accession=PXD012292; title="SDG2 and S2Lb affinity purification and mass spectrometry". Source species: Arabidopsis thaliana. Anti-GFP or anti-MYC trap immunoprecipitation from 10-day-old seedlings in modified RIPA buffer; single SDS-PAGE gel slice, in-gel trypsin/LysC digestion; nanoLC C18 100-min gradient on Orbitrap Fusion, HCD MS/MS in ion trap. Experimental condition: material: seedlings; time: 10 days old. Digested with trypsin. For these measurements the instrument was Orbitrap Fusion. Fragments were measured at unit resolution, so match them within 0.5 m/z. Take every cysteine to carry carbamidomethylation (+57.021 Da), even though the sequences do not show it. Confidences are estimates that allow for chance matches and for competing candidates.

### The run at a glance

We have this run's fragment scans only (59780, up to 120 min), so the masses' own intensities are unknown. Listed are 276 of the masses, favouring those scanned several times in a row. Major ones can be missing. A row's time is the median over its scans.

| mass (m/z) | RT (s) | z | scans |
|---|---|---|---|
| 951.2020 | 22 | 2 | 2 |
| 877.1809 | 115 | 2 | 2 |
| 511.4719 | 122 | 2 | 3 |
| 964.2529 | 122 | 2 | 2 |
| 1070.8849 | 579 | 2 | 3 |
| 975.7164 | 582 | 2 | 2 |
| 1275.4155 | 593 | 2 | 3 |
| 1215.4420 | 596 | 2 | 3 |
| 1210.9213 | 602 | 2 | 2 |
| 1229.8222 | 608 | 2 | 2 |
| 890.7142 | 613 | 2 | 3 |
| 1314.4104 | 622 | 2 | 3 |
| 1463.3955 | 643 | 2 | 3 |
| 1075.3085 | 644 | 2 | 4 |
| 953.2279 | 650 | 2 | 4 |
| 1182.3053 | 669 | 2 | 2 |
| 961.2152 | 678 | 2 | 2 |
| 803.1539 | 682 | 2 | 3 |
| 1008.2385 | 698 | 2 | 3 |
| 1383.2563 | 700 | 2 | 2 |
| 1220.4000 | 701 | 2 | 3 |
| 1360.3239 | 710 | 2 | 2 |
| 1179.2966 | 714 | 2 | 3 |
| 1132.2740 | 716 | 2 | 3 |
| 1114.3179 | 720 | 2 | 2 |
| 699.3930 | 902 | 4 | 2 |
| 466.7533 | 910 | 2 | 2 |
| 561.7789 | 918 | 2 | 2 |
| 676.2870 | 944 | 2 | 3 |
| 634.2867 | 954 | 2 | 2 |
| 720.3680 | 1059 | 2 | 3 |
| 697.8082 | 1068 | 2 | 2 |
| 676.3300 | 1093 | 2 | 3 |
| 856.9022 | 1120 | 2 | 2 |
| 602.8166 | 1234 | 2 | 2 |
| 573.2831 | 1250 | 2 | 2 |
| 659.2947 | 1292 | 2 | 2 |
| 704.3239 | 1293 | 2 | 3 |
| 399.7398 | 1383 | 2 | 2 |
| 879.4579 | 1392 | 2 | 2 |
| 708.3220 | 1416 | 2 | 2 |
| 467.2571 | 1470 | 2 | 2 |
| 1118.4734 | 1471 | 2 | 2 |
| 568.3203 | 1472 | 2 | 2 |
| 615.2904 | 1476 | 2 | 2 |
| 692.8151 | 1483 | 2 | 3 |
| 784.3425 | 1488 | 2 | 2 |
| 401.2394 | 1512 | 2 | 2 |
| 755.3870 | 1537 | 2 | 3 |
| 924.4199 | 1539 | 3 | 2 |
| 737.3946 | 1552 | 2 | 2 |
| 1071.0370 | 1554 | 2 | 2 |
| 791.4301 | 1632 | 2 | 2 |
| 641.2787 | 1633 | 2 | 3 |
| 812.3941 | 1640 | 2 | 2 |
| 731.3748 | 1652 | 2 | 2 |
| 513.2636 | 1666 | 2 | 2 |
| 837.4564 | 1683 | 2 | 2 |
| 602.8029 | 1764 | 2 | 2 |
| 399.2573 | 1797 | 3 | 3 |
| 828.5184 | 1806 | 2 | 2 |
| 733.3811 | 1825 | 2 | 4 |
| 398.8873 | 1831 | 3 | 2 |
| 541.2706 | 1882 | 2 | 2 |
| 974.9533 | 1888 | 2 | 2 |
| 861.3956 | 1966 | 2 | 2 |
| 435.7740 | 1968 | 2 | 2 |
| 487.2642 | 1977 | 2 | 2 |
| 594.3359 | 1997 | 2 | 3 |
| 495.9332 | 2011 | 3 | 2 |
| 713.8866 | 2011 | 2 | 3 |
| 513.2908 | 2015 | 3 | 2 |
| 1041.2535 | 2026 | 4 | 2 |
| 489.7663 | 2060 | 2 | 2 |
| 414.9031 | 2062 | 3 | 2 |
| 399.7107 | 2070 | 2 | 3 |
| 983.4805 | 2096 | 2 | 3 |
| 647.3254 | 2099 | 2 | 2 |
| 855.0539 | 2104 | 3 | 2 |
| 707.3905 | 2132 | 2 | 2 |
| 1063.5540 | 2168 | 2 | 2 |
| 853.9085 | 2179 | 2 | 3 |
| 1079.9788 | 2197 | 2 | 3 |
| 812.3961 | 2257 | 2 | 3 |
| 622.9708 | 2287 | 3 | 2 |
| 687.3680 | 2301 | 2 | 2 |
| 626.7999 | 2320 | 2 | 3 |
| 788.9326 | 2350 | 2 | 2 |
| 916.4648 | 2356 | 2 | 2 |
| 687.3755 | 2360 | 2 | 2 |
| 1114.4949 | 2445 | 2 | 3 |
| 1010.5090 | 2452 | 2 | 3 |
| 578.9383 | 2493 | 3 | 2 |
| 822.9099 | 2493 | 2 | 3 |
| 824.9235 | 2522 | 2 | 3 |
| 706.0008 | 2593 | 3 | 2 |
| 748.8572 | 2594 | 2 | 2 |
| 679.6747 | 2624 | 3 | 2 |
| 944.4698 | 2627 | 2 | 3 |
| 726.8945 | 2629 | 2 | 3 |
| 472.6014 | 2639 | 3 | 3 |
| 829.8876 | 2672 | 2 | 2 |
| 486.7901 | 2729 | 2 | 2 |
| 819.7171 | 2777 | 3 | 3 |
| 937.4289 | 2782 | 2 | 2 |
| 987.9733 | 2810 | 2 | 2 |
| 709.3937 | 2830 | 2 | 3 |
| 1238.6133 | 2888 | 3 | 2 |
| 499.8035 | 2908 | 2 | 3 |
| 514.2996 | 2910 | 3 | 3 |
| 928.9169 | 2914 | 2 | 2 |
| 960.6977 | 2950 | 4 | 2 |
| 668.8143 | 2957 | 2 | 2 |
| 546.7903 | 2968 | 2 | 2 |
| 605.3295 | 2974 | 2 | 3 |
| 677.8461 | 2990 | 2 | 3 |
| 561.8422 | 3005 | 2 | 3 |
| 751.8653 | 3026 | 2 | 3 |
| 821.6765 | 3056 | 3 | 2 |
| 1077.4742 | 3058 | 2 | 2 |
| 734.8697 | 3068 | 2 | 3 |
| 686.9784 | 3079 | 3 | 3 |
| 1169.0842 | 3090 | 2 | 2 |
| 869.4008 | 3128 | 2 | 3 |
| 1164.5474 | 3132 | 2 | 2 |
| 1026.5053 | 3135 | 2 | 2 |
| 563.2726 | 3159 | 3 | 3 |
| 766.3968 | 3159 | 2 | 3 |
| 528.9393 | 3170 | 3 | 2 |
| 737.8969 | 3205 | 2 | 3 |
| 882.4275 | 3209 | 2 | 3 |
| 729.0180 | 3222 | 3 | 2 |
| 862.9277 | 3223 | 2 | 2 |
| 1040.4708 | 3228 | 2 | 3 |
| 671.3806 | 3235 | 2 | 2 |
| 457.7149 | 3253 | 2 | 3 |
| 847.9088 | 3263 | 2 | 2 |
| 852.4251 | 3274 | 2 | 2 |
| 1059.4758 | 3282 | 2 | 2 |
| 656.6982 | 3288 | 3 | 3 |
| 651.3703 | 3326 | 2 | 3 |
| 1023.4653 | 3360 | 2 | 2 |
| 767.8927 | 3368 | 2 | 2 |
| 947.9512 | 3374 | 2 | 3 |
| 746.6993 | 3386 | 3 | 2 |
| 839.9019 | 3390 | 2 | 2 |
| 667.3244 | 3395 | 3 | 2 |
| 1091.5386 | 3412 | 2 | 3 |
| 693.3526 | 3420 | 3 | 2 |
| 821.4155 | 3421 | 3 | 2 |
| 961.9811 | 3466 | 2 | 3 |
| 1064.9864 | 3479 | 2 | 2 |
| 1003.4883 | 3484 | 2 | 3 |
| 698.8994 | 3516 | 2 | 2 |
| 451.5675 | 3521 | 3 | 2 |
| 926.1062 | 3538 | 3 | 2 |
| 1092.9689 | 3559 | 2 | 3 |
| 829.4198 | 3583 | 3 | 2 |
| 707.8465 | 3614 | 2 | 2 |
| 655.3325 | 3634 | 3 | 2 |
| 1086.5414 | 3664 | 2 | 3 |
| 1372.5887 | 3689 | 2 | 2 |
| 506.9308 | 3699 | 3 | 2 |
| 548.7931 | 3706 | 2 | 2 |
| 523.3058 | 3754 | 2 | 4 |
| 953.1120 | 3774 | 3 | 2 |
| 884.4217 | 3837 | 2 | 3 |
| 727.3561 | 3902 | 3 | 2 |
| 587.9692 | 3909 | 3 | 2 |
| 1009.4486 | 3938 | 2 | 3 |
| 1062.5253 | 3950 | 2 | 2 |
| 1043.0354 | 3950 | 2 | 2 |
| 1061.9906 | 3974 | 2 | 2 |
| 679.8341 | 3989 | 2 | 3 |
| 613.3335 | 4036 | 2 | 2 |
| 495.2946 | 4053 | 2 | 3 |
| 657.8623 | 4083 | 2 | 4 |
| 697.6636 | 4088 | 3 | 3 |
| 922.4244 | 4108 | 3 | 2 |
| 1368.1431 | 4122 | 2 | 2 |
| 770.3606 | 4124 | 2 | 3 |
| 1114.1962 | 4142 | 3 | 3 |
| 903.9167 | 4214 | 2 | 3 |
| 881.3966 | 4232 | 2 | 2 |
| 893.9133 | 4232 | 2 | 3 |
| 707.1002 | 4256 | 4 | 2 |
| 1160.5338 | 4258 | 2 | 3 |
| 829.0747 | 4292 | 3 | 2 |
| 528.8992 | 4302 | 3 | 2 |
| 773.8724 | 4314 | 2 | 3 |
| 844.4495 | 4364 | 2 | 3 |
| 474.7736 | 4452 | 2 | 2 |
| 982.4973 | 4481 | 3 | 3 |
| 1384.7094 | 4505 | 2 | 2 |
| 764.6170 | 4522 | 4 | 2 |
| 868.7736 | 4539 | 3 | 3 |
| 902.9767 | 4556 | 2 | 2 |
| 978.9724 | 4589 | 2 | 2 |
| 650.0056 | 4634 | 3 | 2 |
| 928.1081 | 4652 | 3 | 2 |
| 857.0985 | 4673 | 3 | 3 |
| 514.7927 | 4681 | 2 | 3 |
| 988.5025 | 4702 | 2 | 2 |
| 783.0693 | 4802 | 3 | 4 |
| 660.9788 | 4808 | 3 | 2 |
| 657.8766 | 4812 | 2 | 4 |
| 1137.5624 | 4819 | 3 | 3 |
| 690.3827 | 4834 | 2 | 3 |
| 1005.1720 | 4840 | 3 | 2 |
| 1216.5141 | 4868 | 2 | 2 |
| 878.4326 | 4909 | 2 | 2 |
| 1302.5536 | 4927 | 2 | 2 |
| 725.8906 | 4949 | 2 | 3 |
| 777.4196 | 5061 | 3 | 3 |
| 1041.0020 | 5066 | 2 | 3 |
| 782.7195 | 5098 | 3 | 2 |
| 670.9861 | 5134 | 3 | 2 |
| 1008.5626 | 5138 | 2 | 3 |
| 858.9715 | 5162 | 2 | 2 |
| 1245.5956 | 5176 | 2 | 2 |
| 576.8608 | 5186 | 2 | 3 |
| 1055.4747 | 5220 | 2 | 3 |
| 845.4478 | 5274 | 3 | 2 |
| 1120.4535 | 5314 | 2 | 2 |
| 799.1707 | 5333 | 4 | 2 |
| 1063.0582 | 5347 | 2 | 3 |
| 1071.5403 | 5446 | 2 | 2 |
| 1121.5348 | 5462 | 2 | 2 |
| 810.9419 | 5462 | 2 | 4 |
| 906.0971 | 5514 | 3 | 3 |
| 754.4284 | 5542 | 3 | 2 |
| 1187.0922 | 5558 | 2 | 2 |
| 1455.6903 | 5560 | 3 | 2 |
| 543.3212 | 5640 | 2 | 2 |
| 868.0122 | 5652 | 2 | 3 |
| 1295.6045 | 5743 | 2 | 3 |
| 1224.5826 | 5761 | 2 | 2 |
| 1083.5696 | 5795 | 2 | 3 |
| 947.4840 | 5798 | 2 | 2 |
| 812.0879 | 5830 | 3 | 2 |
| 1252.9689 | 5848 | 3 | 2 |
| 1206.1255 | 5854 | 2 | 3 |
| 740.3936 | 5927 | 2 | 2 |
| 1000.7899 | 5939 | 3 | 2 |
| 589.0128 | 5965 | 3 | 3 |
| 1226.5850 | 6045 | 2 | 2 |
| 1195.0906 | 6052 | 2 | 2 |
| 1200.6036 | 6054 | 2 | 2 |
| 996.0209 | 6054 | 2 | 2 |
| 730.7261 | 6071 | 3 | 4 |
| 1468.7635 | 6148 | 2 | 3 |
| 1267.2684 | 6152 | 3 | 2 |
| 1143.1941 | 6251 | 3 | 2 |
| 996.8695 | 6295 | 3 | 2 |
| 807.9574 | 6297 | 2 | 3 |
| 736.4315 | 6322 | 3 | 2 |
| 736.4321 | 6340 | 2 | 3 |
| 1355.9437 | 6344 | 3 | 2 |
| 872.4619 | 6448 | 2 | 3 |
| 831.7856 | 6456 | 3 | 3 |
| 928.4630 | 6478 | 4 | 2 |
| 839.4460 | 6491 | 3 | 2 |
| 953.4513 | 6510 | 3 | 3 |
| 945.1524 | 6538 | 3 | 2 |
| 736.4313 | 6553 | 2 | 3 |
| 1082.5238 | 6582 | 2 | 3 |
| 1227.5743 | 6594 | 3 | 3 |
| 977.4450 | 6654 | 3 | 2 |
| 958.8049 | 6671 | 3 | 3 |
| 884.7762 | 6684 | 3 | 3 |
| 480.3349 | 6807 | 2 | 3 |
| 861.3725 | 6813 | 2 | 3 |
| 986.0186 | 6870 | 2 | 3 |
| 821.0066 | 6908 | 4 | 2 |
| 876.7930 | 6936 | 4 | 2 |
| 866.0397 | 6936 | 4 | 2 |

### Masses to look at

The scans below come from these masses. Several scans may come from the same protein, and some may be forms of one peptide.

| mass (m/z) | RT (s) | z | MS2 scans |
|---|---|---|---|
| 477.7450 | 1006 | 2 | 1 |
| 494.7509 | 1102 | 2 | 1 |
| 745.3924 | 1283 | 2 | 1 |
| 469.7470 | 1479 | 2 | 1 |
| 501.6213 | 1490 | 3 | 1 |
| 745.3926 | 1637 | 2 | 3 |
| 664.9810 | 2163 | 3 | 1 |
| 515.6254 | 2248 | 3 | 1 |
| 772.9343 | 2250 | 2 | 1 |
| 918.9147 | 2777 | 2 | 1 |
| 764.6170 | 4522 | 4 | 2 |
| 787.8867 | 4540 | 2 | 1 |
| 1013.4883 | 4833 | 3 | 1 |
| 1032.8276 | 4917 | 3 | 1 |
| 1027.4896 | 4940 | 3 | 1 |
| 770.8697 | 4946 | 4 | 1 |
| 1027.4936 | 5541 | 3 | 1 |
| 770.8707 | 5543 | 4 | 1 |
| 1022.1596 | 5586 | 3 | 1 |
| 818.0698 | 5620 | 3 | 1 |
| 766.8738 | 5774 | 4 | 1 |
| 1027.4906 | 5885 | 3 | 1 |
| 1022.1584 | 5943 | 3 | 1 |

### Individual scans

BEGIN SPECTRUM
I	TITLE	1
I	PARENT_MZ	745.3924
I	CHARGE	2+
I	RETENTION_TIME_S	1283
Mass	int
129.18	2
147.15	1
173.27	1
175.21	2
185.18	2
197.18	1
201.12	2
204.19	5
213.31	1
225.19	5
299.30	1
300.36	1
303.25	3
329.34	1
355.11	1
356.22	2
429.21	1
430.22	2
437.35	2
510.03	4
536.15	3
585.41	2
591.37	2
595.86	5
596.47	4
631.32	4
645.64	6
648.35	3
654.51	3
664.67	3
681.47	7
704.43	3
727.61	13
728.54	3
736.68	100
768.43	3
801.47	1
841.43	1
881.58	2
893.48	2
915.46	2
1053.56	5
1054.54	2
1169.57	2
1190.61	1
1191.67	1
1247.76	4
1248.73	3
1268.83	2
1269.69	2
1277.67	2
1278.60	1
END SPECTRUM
Call: [Acetyl]-LSGGDHIHAGTVVGK - 85%
Protein: Ribulose bisphosphate carboxylase large chain (rbcL, O03042)
Assignments: 147.15 y1, 204.19 y2, 303.25 y3, 631.32 y7, 768.43 y8, 510.03 y10++, 595.86 y12++, 1247.76 y13, 129.18 y1-H2O, 225.19 b2-H2O, 591.37 b6-H2O, 704.43 b7-H2O, 736.68 p-H2O++, 1248.73 y13 13C

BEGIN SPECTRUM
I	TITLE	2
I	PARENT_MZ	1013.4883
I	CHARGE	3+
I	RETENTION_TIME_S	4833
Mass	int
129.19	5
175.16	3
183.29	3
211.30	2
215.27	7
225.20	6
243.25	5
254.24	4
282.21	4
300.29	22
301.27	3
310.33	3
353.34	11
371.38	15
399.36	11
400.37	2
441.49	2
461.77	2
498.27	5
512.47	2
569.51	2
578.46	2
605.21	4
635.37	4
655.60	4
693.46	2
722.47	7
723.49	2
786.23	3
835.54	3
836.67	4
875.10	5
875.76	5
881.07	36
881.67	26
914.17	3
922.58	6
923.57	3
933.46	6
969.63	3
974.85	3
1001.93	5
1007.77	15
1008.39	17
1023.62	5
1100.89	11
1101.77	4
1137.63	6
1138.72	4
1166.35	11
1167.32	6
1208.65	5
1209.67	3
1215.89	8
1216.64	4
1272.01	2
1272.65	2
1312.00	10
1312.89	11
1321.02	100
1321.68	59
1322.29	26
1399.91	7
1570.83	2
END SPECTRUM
Call: ELGVPIVMHDYLTGGFTANTSLSHYCR - 99%
Protein: Ribulose bisphosphate carboxylase large chain (rbcL, O03042)
Assignments: 175.16 y1, 498.27 y3, 635.37 y4, 722.47 y5, 835.54 y6, 922.58 y7, 461.77 y7++, 1023.62 y8, 1137.63 y9, 569.51 y9++, 1208.65 y10, 655.60 y11++, 1570.83 y14, 786.23 y14++, 836.67 y15++, 974.85 y17++, 1100.89 y19++, 1166.35 y20++, 1215.89 y21++, 1321.02 y23++, 881.07 y23+++, 243.25 b2, 300.29 b3, 399.36 b4, 1312.00 y23-H2O++, 225.20 b2-H2O, 282.21 b3-H2O, 215.27 a2, 371.38 a4, 1007.77 p-H2O+++, 400.37 b4 13C, 723.49 y5 13C, 923.57 y7 13C, 1138.72 y9 13C, 1209.67 y10 13C

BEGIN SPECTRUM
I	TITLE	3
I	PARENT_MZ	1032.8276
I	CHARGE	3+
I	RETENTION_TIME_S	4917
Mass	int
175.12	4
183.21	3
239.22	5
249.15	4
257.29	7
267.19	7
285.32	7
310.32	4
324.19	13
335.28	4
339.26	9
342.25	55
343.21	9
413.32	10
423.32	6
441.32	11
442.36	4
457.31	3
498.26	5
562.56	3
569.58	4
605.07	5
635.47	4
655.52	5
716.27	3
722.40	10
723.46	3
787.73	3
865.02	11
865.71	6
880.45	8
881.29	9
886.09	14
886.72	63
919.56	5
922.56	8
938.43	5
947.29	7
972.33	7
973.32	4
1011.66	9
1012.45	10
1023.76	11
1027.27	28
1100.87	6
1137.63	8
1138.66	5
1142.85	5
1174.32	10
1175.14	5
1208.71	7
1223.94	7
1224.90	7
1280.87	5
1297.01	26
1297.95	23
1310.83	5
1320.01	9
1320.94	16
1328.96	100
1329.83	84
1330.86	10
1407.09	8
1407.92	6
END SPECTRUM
Compared with scan 2, this peptide measures about 58.02 Da heavier. Shared peaks include scan 2's y4, y5, y7, y9, y9++, y10, y11++ and y19++.
Call: [Acetyl]-ELGVPIVM[Oxidation]HDYLTGGFTANTSLSHYCR - 65%
Protein: Ribulose bisphosphate carboxylase large chain (rbcL, O03042), if the peptide is right
Assignments: 175.12 y1, 335.28 y2, 498.26 y3, 635.47 y4, 722.40 y5, 922.56 y7, 1137.63 y9, 569.58 y9++, 1208.71 y10, 605.07 y10++, 655.52 y11++, 1100.87 y19++, 1174.32 y20++, 1328.96 y23++, 1407.09 y25++, 285.32 b2, 342.25 b3, 441.32 b4, 267.19 b2-H2O, 324.19 b3-H2O, 423.32 b4-H2O, 257.29 a2, 413.32 a4, 1027.27 p-H2O+++, 442.36 b4 13C, 723.46 y5 13C, 1138.66 y9 13C

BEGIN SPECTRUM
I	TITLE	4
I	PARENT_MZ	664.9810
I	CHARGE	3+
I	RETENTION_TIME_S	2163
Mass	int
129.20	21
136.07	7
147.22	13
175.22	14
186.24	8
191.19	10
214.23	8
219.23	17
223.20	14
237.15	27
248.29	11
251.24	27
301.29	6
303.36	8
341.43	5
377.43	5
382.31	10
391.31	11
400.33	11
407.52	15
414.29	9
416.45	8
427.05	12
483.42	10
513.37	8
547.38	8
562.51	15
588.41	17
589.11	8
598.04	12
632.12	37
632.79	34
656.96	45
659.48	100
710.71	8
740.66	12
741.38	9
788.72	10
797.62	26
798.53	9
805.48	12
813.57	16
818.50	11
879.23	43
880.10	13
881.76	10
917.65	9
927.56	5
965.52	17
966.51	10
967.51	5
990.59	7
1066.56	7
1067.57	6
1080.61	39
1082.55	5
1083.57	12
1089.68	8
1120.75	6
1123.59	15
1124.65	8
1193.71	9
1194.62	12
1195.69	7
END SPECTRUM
Call: [Acetyl]-GHYLNATAGTCEEMIKR - 35%; alternatively [Acetyl]-GHYLNATAGTCEEMLKR - 35%
The I/L forms fit the peaks equally well.
Protein: Ribulose bisphosphate carboxylase large chain (rbcL, O03042) (or a close relative), if the peptide is right
Assignments (top candidate): 175.22 y1, 303.36 y2, 416.45 y3, 547.38 y4, 805.48 y6, 965.52 y7, 483.42 y7++, 1066.56 y8, 1123.59 y9, 562.51 y9++, 1194.62 y10, 598.04 y10++, 797.62 y14++, 879.23 y15++, 632.12 y16+++, 237.15 b2, 513.37 b4, 927.56 b9, 219.23 b2-H2O, 400.33 b7++ or b3, 136.07 immonium Y, 966.51 y7 13C, 1124.65 y9 13C, 1195.69 y10 13C

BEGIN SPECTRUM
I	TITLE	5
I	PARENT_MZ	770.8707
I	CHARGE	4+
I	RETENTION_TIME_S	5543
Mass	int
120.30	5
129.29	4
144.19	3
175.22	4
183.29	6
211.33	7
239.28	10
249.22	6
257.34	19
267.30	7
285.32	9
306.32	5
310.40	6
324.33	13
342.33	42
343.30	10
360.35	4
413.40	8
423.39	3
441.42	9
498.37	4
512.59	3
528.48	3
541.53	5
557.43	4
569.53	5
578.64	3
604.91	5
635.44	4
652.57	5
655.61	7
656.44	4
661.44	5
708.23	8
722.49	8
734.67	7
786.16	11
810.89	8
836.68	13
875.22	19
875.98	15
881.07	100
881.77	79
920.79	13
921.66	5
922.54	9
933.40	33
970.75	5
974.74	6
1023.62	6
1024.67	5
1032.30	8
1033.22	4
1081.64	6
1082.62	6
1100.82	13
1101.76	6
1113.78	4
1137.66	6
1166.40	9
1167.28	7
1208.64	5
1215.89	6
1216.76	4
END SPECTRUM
Compared with scan 2, this peptide measures about 42.01 Da heavier. Shared peaks include that scan's y11++, y14++, y15++, y17++, y19++, y20++, y21++ and y23+++. Shifted by that mass: scan 2's b2 to 285.32, b3 to 342.33, b4 to 441.42.
Call: [Acetyl]-ELGVPIVMHDYLTGGFTANTSLSHYCR - 75%
Protein: Ribulose bisphosphate carboxylase large chain (rbcL, O03042), if the peptide is right
Assignments: 175.22 y1, 498.37 y3, 635.44 y4, 722.49 y5, 922.54 y7, 1023.62 y8, 512.59 y8++, 1137.66 y9, 569.53 y9++, 1208.64 y10, 604.91 y10++, 655.61 y11++, 786.16 y14++, 836.68 y15++, 974.74 y17++, 1032.30 y18++, 1100.82 y19++, 1166.40 y20++, 1215.89 y21++, 810.89 y21+++, 881.07 y23+++, 285.32 b2, 342.33 b3, 441.42 b4, 881.77 b8, 267.30 b2-H2O, 324.33 b3-H2O, 423.39 b4-H2O, 144.19 a1, 257.34 a2, 413.40 a4, 875.22 y23-H2O+++ or y23-NH3+++, 120.30 immonium F, 1024.67 y8 13C

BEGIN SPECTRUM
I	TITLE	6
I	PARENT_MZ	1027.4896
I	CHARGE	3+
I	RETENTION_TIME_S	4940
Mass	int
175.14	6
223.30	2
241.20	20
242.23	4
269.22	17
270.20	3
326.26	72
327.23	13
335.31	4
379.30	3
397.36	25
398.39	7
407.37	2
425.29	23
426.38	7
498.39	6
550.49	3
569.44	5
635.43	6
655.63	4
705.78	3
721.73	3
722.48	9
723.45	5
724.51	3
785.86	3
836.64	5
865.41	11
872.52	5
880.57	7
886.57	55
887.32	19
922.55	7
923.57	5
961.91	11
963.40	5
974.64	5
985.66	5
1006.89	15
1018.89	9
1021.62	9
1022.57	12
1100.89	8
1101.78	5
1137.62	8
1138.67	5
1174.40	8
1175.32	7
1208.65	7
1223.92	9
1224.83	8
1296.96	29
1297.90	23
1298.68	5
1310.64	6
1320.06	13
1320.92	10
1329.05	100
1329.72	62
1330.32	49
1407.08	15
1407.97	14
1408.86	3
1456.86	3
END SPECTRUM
Against scan 2, the neutral mass is about 42.00 Da heavier. Shared peaks include scan 2's y9, y9++, y10, y11++, y14++, y15++, y17++ and y19++.
Call: [Delta:H(2)C(2)]-ELGVPIVM[Oxidation]HDYLTGGFTANTSLSHYCR - 70%; alternatively [Delta:H(2)C(2)]-ELGVPIVMH[Oxidation]DYLTGGFTANTSLSHYCR - 15%
The peaks do not settle the modification site.
Protein: Ribulose bisphosphate carboxylase large chain (rbcL, O03042)
Assignments (top candidate): 175.14 y1, 335.31 y2, 498.39 y3, 722.48 y5, 922.55 y7, 1137.62 y9, 569.44 y9++, 1208.65 y10, 655.63 y11++, 1456.86 y12, 785.86 y14++, 836.64 y15++, 974.64 y17++, 1100.89 y19++, 1174.40 y20++, 1329.05 y23++, 1407.08 y25++, 269.22 b2, 326.26 b3, 425.29 b4, 1018.89 b9, 1296.96 b11, 886.57 b16++, 407.37 b4-H2O, 241.20 a2, 397.36 a4, 1223.92 b23++ or y21++, 1320.06 y23-H2O++ or y23-NH3++, 1021.62 p-H2O+++, 426.38 b4 13C, 723.45 y5 13C, 923.57 y7 13C, 1138.67 y9 13C, 1297.90 b11 13C

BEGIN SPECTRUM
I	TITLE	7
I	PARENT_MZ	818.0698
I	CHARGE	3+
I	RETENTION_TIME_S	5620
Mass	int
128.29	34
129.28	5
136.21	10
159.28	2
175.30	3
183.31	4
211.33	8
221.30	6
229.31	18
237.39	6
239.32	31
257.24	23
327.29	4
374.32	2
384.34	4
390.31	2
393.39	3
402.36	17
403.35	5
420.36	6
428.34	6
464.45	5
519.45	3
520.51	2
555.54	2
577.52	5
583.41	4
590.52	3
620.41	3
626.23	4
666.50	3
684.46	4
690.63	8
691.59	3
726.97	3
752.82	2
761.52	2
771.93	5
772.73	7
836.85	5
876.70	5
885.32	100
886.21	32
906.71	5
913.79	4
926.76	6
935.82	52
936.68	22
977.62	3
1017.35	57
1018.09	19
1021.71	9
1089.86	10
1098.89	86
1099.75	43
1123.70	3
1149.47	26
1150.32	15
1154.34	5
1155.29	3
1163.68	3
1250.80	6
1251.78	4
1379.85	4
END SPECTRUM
Call: [Acetyl]-LTYYTPEYETKDTDILAAFR - 85%
Protein: Ribulose bisphosphate carboxylase large chain (rbcL, O03042)
Assignments: 175.30 y1, 393.39 y3, 464.45 y4, 577.52 y5, 906.71 y8, 1021.71 y9, 1250.80 y11, 1379.85 y12, 771.93 y13++, 885.32 y15++, 935.82 y16++, 1017.35 y17++, 1098.89 y18++, 1149.47 y19++, 257.24 b2, 420.36 b3, 583.41 b4, 684.46 b5, 1089.86 y18-H2O++, 239.32 b2-H2O, 402.36 b3-H2O, 666.50 b5-H2O, 128.29 a1, 229.31 a2, 136.21 immonium Y, 1251.78 y11 13C

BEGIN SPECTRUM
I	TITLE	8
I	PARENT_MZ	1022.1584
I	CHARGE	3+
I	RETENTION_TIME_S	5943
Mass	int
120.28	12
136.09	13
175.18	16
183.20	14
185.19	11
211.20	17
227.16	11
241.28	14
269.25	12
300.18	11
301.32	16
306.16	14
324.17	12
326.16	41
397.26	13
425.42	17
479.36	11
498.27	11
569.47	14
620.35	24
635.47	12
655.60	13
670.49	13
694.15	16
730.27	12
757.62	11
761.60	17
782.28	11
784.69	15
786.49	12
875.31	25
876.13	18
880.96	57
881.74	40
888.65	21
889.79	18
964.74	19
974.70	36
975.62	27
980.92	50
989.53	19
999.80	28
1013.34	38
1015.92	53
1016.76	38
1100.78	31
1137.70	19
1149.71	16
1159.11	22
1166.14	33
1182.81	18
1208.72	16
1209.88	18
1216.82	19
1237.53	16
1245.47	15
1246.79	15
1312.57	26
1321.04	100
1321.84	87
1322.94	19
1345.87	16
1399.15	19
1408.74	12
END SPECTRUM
Against scan 2, this peptide measures about 26.01 Da heavier. Recurring here: that scan's y9++, y10, y11++, y17++, y19++, y20++, y23++ and y23+++. Shifted by that mass: scan 2's b2 to 269.25, b3 to 326.16, b4 to 425.42.
Call: [Delta:H(2)C(2)]-ELGVPIVMHDYLTGGFTANTSLSHYCR - 80%
Protein: Ribulose bisphosphate carboxylase large chain (rbcL, O03042), if the peptide is right
Assignments: 175.18 y1, 498.27 y3, 1137.70 y9, 569.47 y9++, 1208.72 y10, 655.60 y11++, 757.62 y13++, 974.70 y17++, 1100.78 y19++, 1166.14 y20++, 1321.04 y23++, 880.96 y23+++, 1399.15 y25++, 269.25 b2, 326.16 b3, 425.42 b4, 635.47 b6, 397.26 a4, 120.28 immonium F, 136.09 immonium Y

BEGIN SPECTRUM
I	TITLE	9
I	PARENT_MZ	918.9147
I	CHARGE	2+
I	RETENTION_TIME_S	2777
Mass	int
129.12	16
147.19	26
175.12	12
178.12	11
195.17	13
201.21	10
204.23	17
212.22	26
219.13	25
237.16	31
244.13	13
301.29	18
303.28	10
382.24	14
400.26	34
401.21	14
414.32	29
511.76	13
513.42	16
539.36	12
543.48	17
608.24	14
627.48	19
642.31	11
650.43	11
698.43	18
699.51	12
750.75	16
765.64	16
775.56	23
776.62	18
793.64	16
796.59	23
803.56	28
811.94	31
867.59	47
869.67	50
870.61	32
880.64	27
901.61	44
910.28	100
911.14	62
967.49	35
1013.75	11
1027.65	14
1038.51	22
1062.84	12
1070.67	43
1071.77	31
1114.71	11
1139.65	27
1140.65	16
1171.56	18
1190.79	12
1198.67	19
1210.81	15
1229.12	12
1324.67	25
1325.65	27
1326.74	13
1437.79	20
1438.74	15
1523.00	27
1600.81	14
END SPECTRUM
Call: [Acetyl]-GHYLNATAGTCEEMIK - 40%; alternatively [Acetyl]-GHYLNATAGTCEEMLK - 40%
The I/L forms fit the peaks equally well.
Protein: Ribulose bisphosphate carboxylase large chain (rbcL, O03042) (or a close relative), if the peptide is right
Assignments (top candidate): 147.19 y1, 967.49 y8, 1038.51 y9, 1139.65 y10, 1324.67 y12, 1437.79 y13, 1600.81 y14, 869.67 y15++, 237.16 b2, 400.26 b3, 513.42 b4, 627.48 b5, 698.43 b6, 129.12 y1-H2O, 219.13 b2-H2O, 382.24 b3-H2O, 1171.56 b11-NH3, 910.28 p-H2O++, 1140.65 y10 13C, 1438.74 y13 13C

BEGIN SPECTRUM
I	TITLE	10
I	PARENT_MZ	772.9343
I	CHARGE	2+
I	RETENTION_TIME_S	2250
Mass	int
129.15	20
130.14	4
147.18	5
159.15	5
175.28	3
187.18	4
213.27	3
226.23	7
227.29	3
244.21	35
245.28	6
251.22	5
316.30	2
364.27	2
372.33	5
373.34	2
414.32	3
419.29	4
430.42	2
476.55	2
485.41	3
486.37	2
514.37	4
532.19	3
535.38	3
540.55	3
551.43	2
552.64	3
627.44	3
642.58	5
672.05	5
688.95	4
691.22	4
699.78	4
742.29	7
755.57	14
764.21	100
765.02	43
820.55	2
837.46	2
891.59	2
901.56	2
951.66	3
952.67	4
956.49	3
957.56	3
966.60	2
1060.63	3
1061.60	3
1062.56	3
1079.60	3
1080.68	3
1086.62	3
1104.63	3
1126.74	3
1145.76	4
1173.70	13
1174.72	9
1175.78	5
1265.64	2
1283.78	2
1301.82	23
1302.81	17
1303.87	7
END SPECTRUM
Call: [Acetyl]-YGRPLLGCTIKPK - 60%
Protein: Ribulose bisphosphate carboxylase large chain (rbcL, O03042), if the peptide is right
Assignments: 147.18 y1, 244.21 y2, 372.33 y3, 485.41 y4, 1126.74 y10, 419.29 b3, 1060.63 b9, 1173.70 b10, 1301.82 b11, 129.15 y1-H2O, 226.23 y2-H2O, 1283.78 b11-H2O, 764.21 p-H2O++, 1174.72 b10 13C, 1302.81 b11 13C

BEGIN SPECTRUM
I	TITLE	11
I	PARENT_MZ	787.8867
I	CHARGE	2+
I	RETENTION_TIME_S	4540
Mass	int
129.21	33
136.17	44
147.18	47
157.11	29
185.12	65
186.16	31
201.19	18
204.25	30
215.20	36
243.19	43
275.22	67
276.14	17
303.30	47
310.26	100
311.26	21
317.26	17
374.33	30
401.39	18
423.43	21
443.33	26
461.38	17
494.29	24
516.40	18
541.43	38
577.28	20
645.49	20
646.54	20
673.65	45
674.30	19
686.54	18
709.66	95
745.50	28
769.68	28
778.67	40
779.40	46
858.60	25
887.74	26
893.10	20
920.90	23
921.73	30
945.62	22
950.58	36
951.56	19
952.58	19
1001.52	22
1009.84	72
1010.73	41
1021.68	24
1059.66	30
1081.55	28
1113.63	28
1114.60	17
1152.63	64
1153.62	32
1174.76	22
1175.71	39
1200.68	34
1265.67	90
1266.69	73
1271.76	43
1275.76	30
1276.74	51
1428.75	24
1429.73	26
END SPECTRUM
Call: no peptide assigned

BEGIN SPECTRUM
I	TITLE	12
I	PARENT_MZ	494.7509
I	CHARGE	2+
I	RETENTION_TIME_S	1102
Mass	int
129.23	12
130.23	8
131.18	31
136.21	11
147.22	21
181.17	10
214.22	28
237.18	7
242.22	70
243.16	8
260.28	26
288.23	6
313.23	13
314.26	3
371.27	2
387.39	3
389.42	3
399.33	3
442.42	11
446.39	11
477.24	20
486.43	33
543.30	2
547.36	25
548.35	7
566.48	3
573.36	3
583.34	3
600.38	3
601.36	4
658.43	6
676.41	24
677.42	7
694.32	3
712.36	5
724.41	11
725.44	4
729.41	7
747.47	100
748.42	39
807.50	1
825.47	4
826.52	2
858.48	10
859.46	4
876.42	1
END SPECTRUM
Call: [Delta:H(2)C(2)]-SQAETGEIK - 90%
Protein: Ribulose bisphosphate carboxylase large chain (rbcL, O03042)
Assignments: 147.22 y1, 260.28 y2, 389.42 y3, 446.39 y4, 547.36 y5, 676.41 y6, 747.47 y7, 242.22 b2, 313.23 b3, 442.42 b4, 543.30 b5, 600.38 b6, 729.41 b7, 129.23 y1-H2O, 371.27 y3-H2O, 658.43 y6-H2O, 858.48 y8-NH3, 583.34 b6-NH3, 712.36 b7-NH3, 825.47 b8-NH3, 214.22 a2, 548.35 y5 13C, 677.42 y6 13C, 748.42 y7 13C, 826.52 b8-NH3 13C, 859.46 y8-NH3 13C

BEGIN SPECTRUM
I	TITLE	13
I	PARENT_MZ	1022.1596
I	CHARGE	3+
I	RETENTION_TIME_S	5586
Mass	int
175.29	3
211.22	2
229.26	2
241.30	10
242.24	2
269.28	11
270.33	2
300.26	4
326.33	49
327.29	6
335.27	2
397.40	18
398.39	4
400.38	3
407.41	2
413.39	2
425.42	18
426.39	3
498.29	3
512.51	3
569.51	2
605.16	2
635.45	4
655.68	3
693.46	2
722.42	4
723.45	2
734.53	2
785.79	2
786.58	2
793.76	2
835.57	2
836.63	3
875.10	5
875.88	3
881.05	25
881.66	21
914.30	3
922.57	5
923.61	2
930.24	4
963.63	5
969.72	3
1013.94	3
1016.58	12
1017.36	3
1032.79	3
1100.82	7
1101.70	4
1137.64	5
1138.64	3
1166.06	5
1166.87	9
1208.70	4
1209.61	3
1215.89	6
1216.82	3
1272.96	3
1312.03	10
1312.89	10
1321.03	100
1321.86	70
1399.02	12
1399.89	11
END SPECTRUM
Compared with scan 2, this peptide measures about 26.01 Da heavier. Shared peaks include that scan's y9, y9++, y10, y15++, y19++, y20++, y23++ and y23+++. Shifted by that mass: scan 2's b2 to 269.28, b3 to 326.33, b4 to 425.42.
Call: [Delta:H(2)C(2)]-ELGVPIVMHDYLTGGFTANTSLSHYCR - 90%
Protein: Ribulose bisphosphate carboxylase large chain (rbcL, O03042)
Assignments: 175.29 y1, 335.27 y2, 498.29 y3, 722.42 y5, 835.57 y6, 922.57 y7, 512.51 y8++, 1137.64 y9, 569.51 y9++, 1208.70 y10, 836.63 y15++, 1100.82 y19++, 1166.06 y20++, 1321.03 y23++, 881.05 y23+++, 1399.02 y25++, 269.28 b2, 326.33 b3, 425.42 b4, 734.53 b7, 1312.03 y23-H2O++, 241.30 a2, 397.40 a4, 1016.58 p-H2O+++, 426.39 b4 13C, 723.45 y5 13C, 923.61 y7 13C, 1138.64 y9 13C, 1209.61 y10 13C

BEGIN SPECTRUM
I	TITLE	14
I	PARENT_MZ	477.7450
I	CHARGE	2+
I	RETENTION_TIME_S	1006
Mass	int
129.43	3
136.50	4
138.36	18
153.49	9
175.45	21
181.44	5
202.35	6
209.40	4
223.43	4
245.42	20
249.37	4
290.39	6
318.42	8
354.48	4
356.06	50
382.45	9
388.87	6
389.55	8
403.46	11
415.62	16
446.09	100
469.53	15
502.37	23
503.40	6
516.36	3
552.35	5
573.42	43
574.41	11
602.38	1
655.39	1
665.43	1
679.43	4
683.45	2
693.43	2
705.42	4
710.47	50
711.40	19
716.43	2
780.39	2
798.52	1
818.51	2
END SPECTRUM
Call: [Delta:H(2)C(2)]-AM[Oxidation]HAVIDR - 85%
Protein: Ribulose bisphosphate carboxylase large chain (rbcL, O03042)
Assignments: 175.45 y1, 290.39 y2, 403.46 y3, 502.37 y4, 573.42 y5, 710.47 y6, 356.06 y6++, 245.42 b2, 382.45 b3, 552.35 b5, 780.39 b7, 354.48 a3, 503.40 y4 13C, 574.41 y5 13C, 711.40 y6 13C

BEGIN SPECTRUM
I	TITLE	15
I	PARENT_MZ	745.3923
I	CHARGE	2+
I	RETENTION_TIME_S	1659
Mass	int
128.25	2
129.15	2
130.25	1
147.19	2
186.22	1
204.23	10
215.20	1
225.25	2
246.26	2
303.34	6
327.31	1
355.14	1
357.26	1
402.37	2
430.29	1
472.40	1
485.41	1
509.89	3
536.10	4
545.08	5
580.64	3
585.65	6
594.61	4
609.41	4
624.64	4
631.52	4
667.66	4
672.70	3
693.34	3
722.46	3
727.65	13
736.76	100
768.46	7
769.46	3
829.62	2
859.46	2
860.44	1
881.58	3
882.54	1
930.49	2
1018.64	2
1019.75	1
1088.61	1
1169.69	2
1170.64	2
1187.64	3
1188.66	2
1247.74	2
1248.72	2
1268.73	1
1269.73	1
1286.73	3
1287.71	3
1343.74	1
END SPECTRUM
Same precursor as scan 1, but 6 min later. Recurring here: that scan's y1, y2, y3, y7, y8 and y10++.
Call: [Acetyl]-LSGGDHIHAGTVVGK - 85%
Protein: Ribulose bisphosphate carboxylase large chain (rbcL, O03042)
Assignments: 147.19 y1, 204.23 y2, 303.34 y3, 402.37 y4, 631.52 y7, 768.46 y8, 881.58 y9, 1018.64 y10, 509.89 y10++, 624.64 y13++, 357.26 b4, 609.41 b6, 722.46 b7, 859.46 b8, 930.49 b9, 1088.61 b11, 1187.64 b12, 1286.73 b13, 1343.74 b14, 129.15 y1-H2O, 225.25 b2-H2O, 1169.69 b12-H2O, 1268.73 b13-H2O, 736.76 p-H2O++, 769.46 y8 13C, 860.44 b8 13C, 882.54 y9 13C, 1019.75 y10 13C, 1170.64 b12-H2O 13C, 1188.66 b12 13C, 1287.71 b13 13C

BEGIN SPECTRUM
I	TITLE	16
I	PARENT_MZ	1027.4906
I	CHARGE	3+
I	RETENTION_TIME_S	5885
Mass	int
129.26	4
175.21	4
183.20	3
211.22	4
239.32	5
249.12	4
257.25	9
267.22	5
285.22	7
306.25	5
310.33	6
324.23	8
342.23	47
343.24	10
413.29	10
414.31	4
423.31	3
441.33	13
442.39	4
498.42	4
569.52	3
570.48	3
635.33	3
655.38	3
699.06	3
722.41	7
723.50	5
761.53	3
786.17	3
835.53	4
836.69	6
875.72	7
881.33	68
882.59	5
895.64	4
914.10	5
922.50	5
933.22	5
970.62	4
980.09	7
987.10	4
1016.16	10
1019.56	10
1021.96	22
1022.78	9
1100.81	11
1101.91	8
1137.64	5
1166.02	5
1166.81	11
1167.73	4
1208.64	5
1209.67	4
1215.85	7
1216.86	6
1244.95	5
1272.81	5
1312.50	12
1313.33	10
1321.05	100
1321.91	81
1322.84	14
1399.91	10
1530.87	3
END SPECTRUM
Relative to scan 2, this peptide measures about 42.01 Da heavier. Shared peaks include scan 2's y10, y11++, y14++, y15++, y19++, y20++, y21++ and y23++. Shifted by that mass: that scan's b2 to 285.22, b3 to 342.23, b4 to 441.33.
Call: [Acetyl]-ELGVPIVMHDYLTGGFTANTSLSHYCR - 85%
Protein: Ribulose bisphosphate carboxylase large chain (rbcL, O03042)
Assignments: 175.21 y1, 498.42 y3, 635.33 y4, 722.41 y5, 835.53 y6, 922.50 y7, 1137.64 y9, 569.52 y9++, 1208.64 y10, 655.38 y11++, 786.17 y14++, 836.69 y15++, 1100.81 y19++, 1166.02 y20++, 1215.85 y21++, 1321.05 y23++, 285.22 b2, 342.23 b3, 441.33 b4, 267.22 b2-H2O, 324.23 b3-H2O, 423.31 b4-H2O, 257.25 a2, 413.29 a4, 1021.96 p-H2O+++, 442.39 b4 13C, 1209.67 y10 13C

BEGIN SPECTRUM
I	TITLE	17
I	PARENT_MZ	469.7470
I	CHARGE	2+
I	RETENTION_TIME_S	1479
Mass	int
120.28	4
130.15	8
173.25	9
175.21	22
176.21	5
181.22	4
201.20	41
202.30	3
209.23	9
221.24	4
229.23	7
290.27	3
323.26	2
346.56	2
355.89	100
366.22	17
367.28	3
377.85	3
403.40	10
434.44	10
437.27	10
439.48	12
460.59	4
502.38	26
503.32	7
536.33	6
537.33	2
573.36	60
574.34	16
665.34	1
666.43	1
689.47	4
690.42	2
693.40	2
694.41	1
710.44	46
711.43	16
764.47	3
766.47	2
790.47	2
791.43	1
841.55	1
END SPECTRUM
Compared with scan 14, the neutral mass is about 16.00 Da lighter. Shared peaks include that scan's y1, y2, y3, y4, y5, y6 and y6++. Shifted by that mass: that scan's b2 to 229.23, b3 to 366.22, b5 to 536.33, b7 to 764.47.
Call: [Delta:H(2)C(2)]-AMHAVIDR - 80%
Protein: Ribulose bisphosphate carboxylase large chain (rbcL, O03042), if the peptide is right
Assignments: 175.21 y1, 290.27 y2, 403.40 y3, 502.38 y4, 573.36 y5, 710.44 y6, 355.89 y6++, 841.55 y7, 229.23 b2, 366.22 b3, 437.27 b4, 536.33 b5, 764.47 b7, 693.40 y6-NH3, 201.20 a2, 367.28 b3 13C, 503.32 y4 13C, 537.33 b5 13C, 574.34 y5 13C, 694.41 y6-NH3 13C, 711.43 y6 13C

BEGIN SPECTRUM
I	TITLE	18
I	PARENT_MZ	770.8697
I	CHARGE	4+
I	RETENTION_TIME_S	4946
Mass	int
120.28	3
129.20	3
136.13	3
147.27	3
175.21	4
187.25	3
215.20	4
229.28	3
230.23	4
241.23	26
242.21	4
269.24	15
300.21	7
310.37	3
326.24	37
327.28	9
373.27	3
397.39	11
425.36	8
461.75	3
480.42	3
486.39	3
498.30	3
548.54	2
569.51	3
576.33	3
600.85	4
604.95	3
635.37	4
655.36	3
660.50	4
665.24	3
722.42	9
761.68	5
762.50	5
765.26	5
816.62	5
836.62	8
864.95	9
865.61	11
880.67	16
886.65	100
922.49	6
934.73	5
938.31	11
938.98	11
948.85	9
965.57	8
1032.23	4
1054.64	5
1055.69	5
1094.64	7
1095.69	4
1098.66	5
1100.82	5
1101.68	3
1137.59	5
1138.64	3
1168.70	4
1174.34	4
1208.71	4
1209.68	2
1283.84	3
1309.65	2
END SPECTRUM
Against scan 13, this peptide measures about 15.99 Da heavier. The peaks in common include scan 13's b4, y1, y3, y5, y7, y9, y10 and y15++.
Call: [Delta:H(2)C(2)]-ELGVPIVM[Oxidation]HDYLTGGFTANTSLSHYCR - 70%; alternatively [Delta:H(2)C(2)]-ELGVPIVMH[Oxidation]DYLTGGFTANTSLSHYCR - 15%
The peaks do not settle the modification site.
Protein: Ribulose bisphosphate carboxylase large chain (rbcL, O03042)
Assignments (top candidate): 175.21 y1, 498.30 y3, 722.42 y5, 922.49 y7, 461.75 y7++, 1137.59 y9, 1208.71 y10, 604.95 y10++, 1309.65 y11, 655.36 y11++, 836.62 y15++, 1032.23 y18++, 938.31 y25+++, 269.24 b2, 326.24 b3, 425.36 b4, 886.65 b16++, 965.57 y17-H2O++, 241.23 a2, 397.39 a4, 120.28 immonium F, 136.13 immonium Y, 1138.64 y9 13C, 1209.68 y10 13C

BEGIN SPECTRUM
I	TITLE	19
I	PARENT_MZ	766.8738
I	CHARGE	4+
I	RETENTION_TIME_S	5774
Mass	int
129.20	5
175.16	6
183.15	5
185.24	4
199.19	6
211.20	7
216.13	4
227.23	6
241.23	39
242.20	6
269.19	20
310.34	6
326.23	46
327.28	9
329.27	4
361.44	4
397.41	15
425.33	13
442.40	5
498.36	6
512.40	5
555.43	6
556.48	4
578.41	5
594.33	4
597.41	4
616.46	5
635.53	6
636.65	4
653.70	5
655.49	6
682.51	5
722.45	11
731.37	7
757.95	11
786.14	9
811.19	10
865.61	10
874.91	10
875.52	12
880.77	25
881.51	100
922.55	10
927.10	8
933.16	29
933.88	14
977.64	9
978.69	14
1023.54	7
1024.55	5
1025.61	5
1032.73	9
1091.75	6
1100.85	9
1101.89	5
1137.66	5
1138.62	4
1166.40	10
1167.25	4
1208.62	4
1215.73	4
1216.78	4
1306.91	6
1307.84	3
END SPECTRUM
Same neutral mass as scan 13, at another charge, but 3 min later. Shared peaks include scan 13's y3, y5, y7, y8++, y9, y10, y19++ and y20++.
Call: [Delta:H(2)C(2)]-ELGVPIVMHDYLTGGFTANTSLSHYCR - 90%
Protein: Ribulose bisphosphate carboxylase large chain (rbcL, O03042)
Assignments: 175.16 y1, 498.36 y3, 722.45 y5, 922.55 y7, 1023.54 y8, 512.40 y8++, 1137.66 y9, 1208.62 y10, 655.49 y11++, 786.14 y14++, 1100.85 y19++, 1166.40 y20++, 811.19 y21+++, 933.16 y25+++, 269.19 b2, 326.23 b3, 425.33 b4, 635.53 b6, 865.61 b8, 241.23 a2, 397.41 a4, 1024.55 y8 13C, 1138.62 y9 13C

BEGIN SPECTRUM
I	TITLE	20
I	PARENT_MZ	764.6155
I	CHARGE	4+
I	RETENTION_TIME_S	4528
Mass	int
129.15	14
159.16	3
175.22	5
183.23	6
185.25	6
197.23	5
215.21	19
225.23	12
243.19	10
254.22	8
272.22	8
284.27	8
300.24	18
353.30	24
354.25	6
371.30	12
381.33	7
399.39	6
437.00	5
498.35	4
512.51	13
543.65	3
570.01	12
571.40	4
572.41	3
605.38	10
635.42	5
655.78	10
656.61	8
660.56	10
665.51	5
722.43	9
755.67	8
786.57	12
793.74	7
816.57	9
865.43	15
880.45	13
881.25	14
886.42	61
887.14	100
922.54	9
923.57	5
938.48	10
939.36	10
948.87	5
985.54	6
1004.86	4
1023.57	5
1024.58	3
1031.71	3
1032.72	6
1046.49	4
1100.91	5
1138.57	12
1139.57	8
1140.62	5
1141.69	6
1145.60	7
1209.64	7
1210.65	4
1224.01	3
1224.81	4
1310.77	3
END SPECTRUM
Relative to scan 2, the neutral mass is about 16.99 Da heavier. Recurring here: scan 2's y3, y4, y5, y7, y8, y9++, y11++ and y14++. Shifted by that mass, divided by the ion's charge: scan 2's y23+++ to 886.42.
Call: ELGVPIVM[Oxidation]HDYLTGGFTAN[Deamidated]TSLSHYCR - 90%
Protein: Ribulose bisphosphate carboxylase large chain (rbcL, O03042)
Assignments: 175.22 y1, 498.35 y3, 635.42 y4, 722.43 y5, 922.54 y7, 1023.57 y8, 512.51 y8++, 1138.57 y9, 570.01 y9++, 1209.64 y10, 605.38 y10++, 1310.77 y11, 655.78 y11++, 786.57 y14++, 1032.72 y18++, 816.57 y21+++, 886.42 y23+++, 938.48 y25+++, 243.19 b2, 300.24 b3, 399.39 b4, 225.23 b2-H2O, 381.33 b4-H2O, 215.21 a2, 272.22 a3, 371.30 a4, 923.57 y7 13C, 1024.58 y8 13C, 1139.57 y9 13C, 1210.65 y10 13C

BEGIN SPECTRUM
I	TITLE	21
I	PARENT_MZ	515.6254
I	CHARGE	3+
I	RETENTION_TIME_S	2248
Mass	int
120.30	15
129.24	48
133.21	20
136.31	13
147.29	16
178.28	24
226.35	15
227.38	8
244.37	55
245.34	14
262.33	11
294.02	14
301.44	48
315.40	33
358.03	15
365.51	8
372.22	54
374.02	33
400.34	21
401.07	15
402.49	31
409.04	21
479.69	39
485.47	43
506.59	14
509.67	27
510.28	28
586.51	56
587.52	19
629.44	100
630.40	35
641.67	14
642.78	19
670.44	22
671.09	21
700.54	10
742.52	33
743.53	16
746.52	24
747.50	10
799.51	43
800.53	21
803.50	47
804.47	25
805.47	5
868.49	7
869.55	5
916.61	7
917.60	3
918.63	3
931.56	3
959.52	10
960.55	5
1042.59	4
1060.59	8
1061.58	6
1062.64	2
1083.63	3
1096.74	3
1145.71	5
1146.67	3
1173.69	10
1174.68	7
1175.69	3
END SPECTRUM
Call: [Acetyl]-YGRPLLGCTIKPK - 75%
Protein: Ribulose bisphosphate carboxylase large chain (rbcL, O03042), if the peptide is right
Assignments: 147.29 y1, 244.37 y2, 485.47 y4, 586.51 y5, 294.02 y5++, 746.52 y6, 374.02 y6++, 803.50 y7, 402.49 y7++, 916.61 y8, 670.44 y12++, 629.44 b5, 315.40 b5++, 742.52 b6, 799.51 b7, 400.34 b7++, 959.52 b8, 1060.59 b9, 1173.69 b10, 129.24 y1-H2O, 506.59 y9-H2O++, 1042.59 b9-H2O, 509.67 p-H2O+++, 136.31 immonium Y, 630.40 b5 13C, 743.53 b6 13C, 747.50 y6 13C, 800.53 b7 13C, 804.47 y7 13C, 917.60 y8 13C, 960.55 b8 13C, 1061.58 b9 13C, 1174.68 b10 13C

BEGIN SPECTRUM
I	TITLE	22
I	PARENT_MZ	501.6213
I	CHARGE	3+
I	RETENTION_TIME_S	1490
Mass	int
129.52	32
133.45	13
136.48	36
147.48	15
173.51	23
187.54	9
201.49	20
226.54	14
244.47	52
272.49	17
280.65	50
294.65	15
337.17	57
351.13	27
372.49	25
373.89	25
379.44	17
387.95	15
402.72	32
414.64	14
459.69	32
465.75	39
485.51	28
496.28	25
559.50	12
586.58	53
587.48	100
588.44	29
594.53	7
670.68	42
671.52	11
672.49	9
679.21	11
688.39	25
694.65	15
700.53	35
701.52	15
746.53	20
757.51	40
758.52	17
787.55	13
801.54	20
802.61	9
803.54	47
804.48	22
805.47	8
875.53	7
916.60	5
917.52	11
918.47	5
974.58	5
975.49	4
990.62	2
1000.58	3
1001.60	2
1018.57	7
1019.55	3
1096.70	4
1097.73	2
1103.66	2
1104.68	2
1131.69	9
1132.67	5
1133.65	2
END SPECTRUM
Call: YGRPLLGCTIKPK - 99%
Protein: Ribulose bisphosphate carboxylase large chain (rbcL, O03042)
Assignments: 244.47 y2, 372.49 y3, 485.51 y4, 586.58 y5, 746.53 y6, 373.89 y6++, 803.54 y7, 402.72 y7++, 916.60 y8, 670.68 y12++, 587.48 b5, 294.65 b5++, 700.53 b6, 351.13 b6++, 757.51 b7, 379.44 b7++, 917.52 b8, 459.69 b8++, 1018.57 b9, 1131.69 b10, 679.21 b12++, 1000.58 b9-H2O, 559.50 a5, 588.44 b5 13C, 701.52 b6 13C, 758.52 b7 13C, 804.48 y7 13C, 918.47 b8 13C, 1019.55 b9 13C, 1132.67 b10 13C

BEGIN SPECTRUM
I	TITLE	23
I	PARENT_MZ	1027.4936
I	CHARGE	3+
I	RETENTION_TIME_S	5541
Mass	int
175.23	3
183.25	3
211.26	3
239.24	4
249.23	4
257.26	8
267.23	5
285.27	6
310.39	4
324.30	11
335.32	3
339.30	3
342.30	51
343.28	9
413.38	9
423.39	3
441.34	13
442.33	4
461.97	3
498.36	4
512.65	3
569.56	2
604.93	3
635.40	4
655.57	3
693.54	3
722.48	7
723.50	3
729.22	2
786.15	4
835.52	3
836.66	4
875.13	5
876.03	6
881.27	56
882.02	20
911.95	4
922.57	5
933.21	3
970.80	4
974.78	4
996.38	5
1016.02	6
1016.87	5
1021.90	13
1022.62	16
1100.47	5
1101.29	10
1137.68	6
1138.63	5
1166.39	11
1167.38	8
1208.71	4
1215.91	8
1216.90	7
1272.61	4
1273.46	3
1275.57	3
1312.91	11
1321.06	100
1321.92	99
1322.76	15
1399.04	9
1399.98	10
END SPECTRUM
The same precursor as scan 16, but 6 min earlier. Shared peaks include that scan's y9++, y10, y11++, y14++, y15++, y20++, y21++ and y23++.
Call: [Acetyl]-ELGVPIVMHDYLTGGFTANTSLSHYCR - 85%
Protein: Ribulose bisphosphate carboxylase large chain (rbcL, O03042)
Assignments: 175.23 y1, 335.32 y2, 498.36 y3, 635.40 y4, 722.48 y5, 835.52 y6, 922.57 y7, 461.97 y7++, 1137.68 y9, 569.56 y9++, 1208.71 y10, 604.93 y10++, 655.57 y11++, 786.15 y14++, 836.66 y15++, 974.78 y17++, 1166.39 y20++, 1215.91 y21++, 1321.06 y23++, 1399.04 y25++, 285.27 b2, 342.30 b3, 441.34 b4, 267.23 b2-H2O, 324.30 b3-H2O, 423.39 b4-H2O, 257.26 a2, 413.38 a4, 1021.90 p-H2O+++, 442.33 b4 13C, 723.50 y5 13C, 1138.63 y9 13C

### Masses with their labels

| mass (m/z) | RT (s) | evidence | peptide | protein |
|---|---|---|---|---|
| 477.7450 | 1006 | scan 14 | [Delta:H(2)C(2)]-AM[Oxidation]HAVIDR | rbcL |
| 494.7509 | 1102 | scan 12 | [Delta:H(2)C(2)]-SQAETGEIK | rbcL |
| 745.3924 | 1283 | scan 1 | [Acetyl]-LSGGDHIHAGTVVGK | rbcL |
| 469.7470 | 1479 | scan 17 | [Delta:H(2)C(2)]-AMHAVIDR (uncertain) | rbcL, if the peptide is right |
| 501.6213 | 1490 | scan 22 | YGRPLLGCTIKPK | rbcL |
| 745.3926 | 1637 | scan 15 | [Acetyl]-LSGGDHIHAGTVVGK | rbcL |
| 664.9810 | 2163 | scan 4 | [Acetyl]-GHYLNATAGTCEEMIKR (only a guess) | rbcL (or a close relative), if the peptide is right |
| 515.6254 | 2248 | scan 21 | [Acetyl]-YGRPLLGCTIKPK (uncertain) | rbcL, if the peptide is right |
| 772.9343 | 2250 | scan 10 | [Acetyl]-YGRPLLGCTIKPK (uncertain) | rbcL, if the peptide is right |
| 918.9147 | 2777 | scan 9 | [Acetyl]-GHYLNATAGTCEEMIK (only a guess) | rbcL (or a close relative), if the peptide is right |
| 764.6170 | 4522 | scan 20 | ELGVPIVM[Oxidation]HDYLTGGFTAN[Deamidated]TSLSHYCR | rbcL |
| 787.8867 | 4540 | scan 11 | unknown | - |
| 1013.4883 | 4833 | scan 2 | ELGVPIVMHDYLTGGFTANTSLSHYCR | rbcL |
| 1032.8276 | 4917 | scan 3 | [Acetyl]-ELGVPIVM[Oxidation]HDYLTGGFTANTSLSHYCR (uncertain) | rbcL, if the peptide is right |
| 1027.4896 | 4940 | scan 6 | [Delta:H(2)C(2)]-ELGVPIVM[Oxidation]HDYLTGGFTANTSLSHYCR (site uncertain) | rbcL |
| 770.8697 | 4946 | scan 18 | [Delta:H(2)C(2)]-ELGVPIVM[Oxidation]HDYLTGGFTANTSLSHYCR (site uncertain) | rbcL |
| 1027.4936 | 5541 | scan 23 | [Acetyl]-ELGVPIVMHDYLTGGFTANTSLSHYCR | rbcL |
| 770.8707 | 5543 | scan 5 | [Acetyl]-ELGVPIVMHDYLTGGFTANTSLSHYCR (uncertain) | rbcL, if the peptide is right |
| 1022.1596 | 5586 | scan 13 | [Delta:H(2)C(2)]-ELGVPIVMHDYLTGGFTANTSLSHYCR | rbcL |
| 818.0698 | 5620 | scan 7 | [Acetyl]-LTYYTPEYETKDTDILAAFR | rbcL |
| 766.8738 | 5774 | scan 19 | [Delta:H(2)C(2)]-ELGVPIVMHDYLTGGFTANTSLSHYCR | rbcL |
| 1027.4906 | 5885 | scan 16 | [Acetyl]-ELGVPIVMHDYLTGGFTANTSLSHYCR | rbcL |
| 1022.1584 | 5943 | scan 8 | [Delta:H(2)C(2)]-ELGVPIVMHDYLTGGFTANTSLSHYCR (uncertain) | rbcL, if the peptide is right |

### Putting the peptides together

- Scans 1, 2, 6, 7, 12, 13, 14, 15, 16, 18, 19, 20, 22 and 23: 6 peptides of Ribulose bisphosphate carboxylase large chain (rbcL, O03042). These scans cover residues 22-41, 165-177, 228-236, 259-285, 296-303 and 320-334 of its 479 residues. Scans 3, 4, 5, 8, 9, 10, 17 and 21 may belong here too.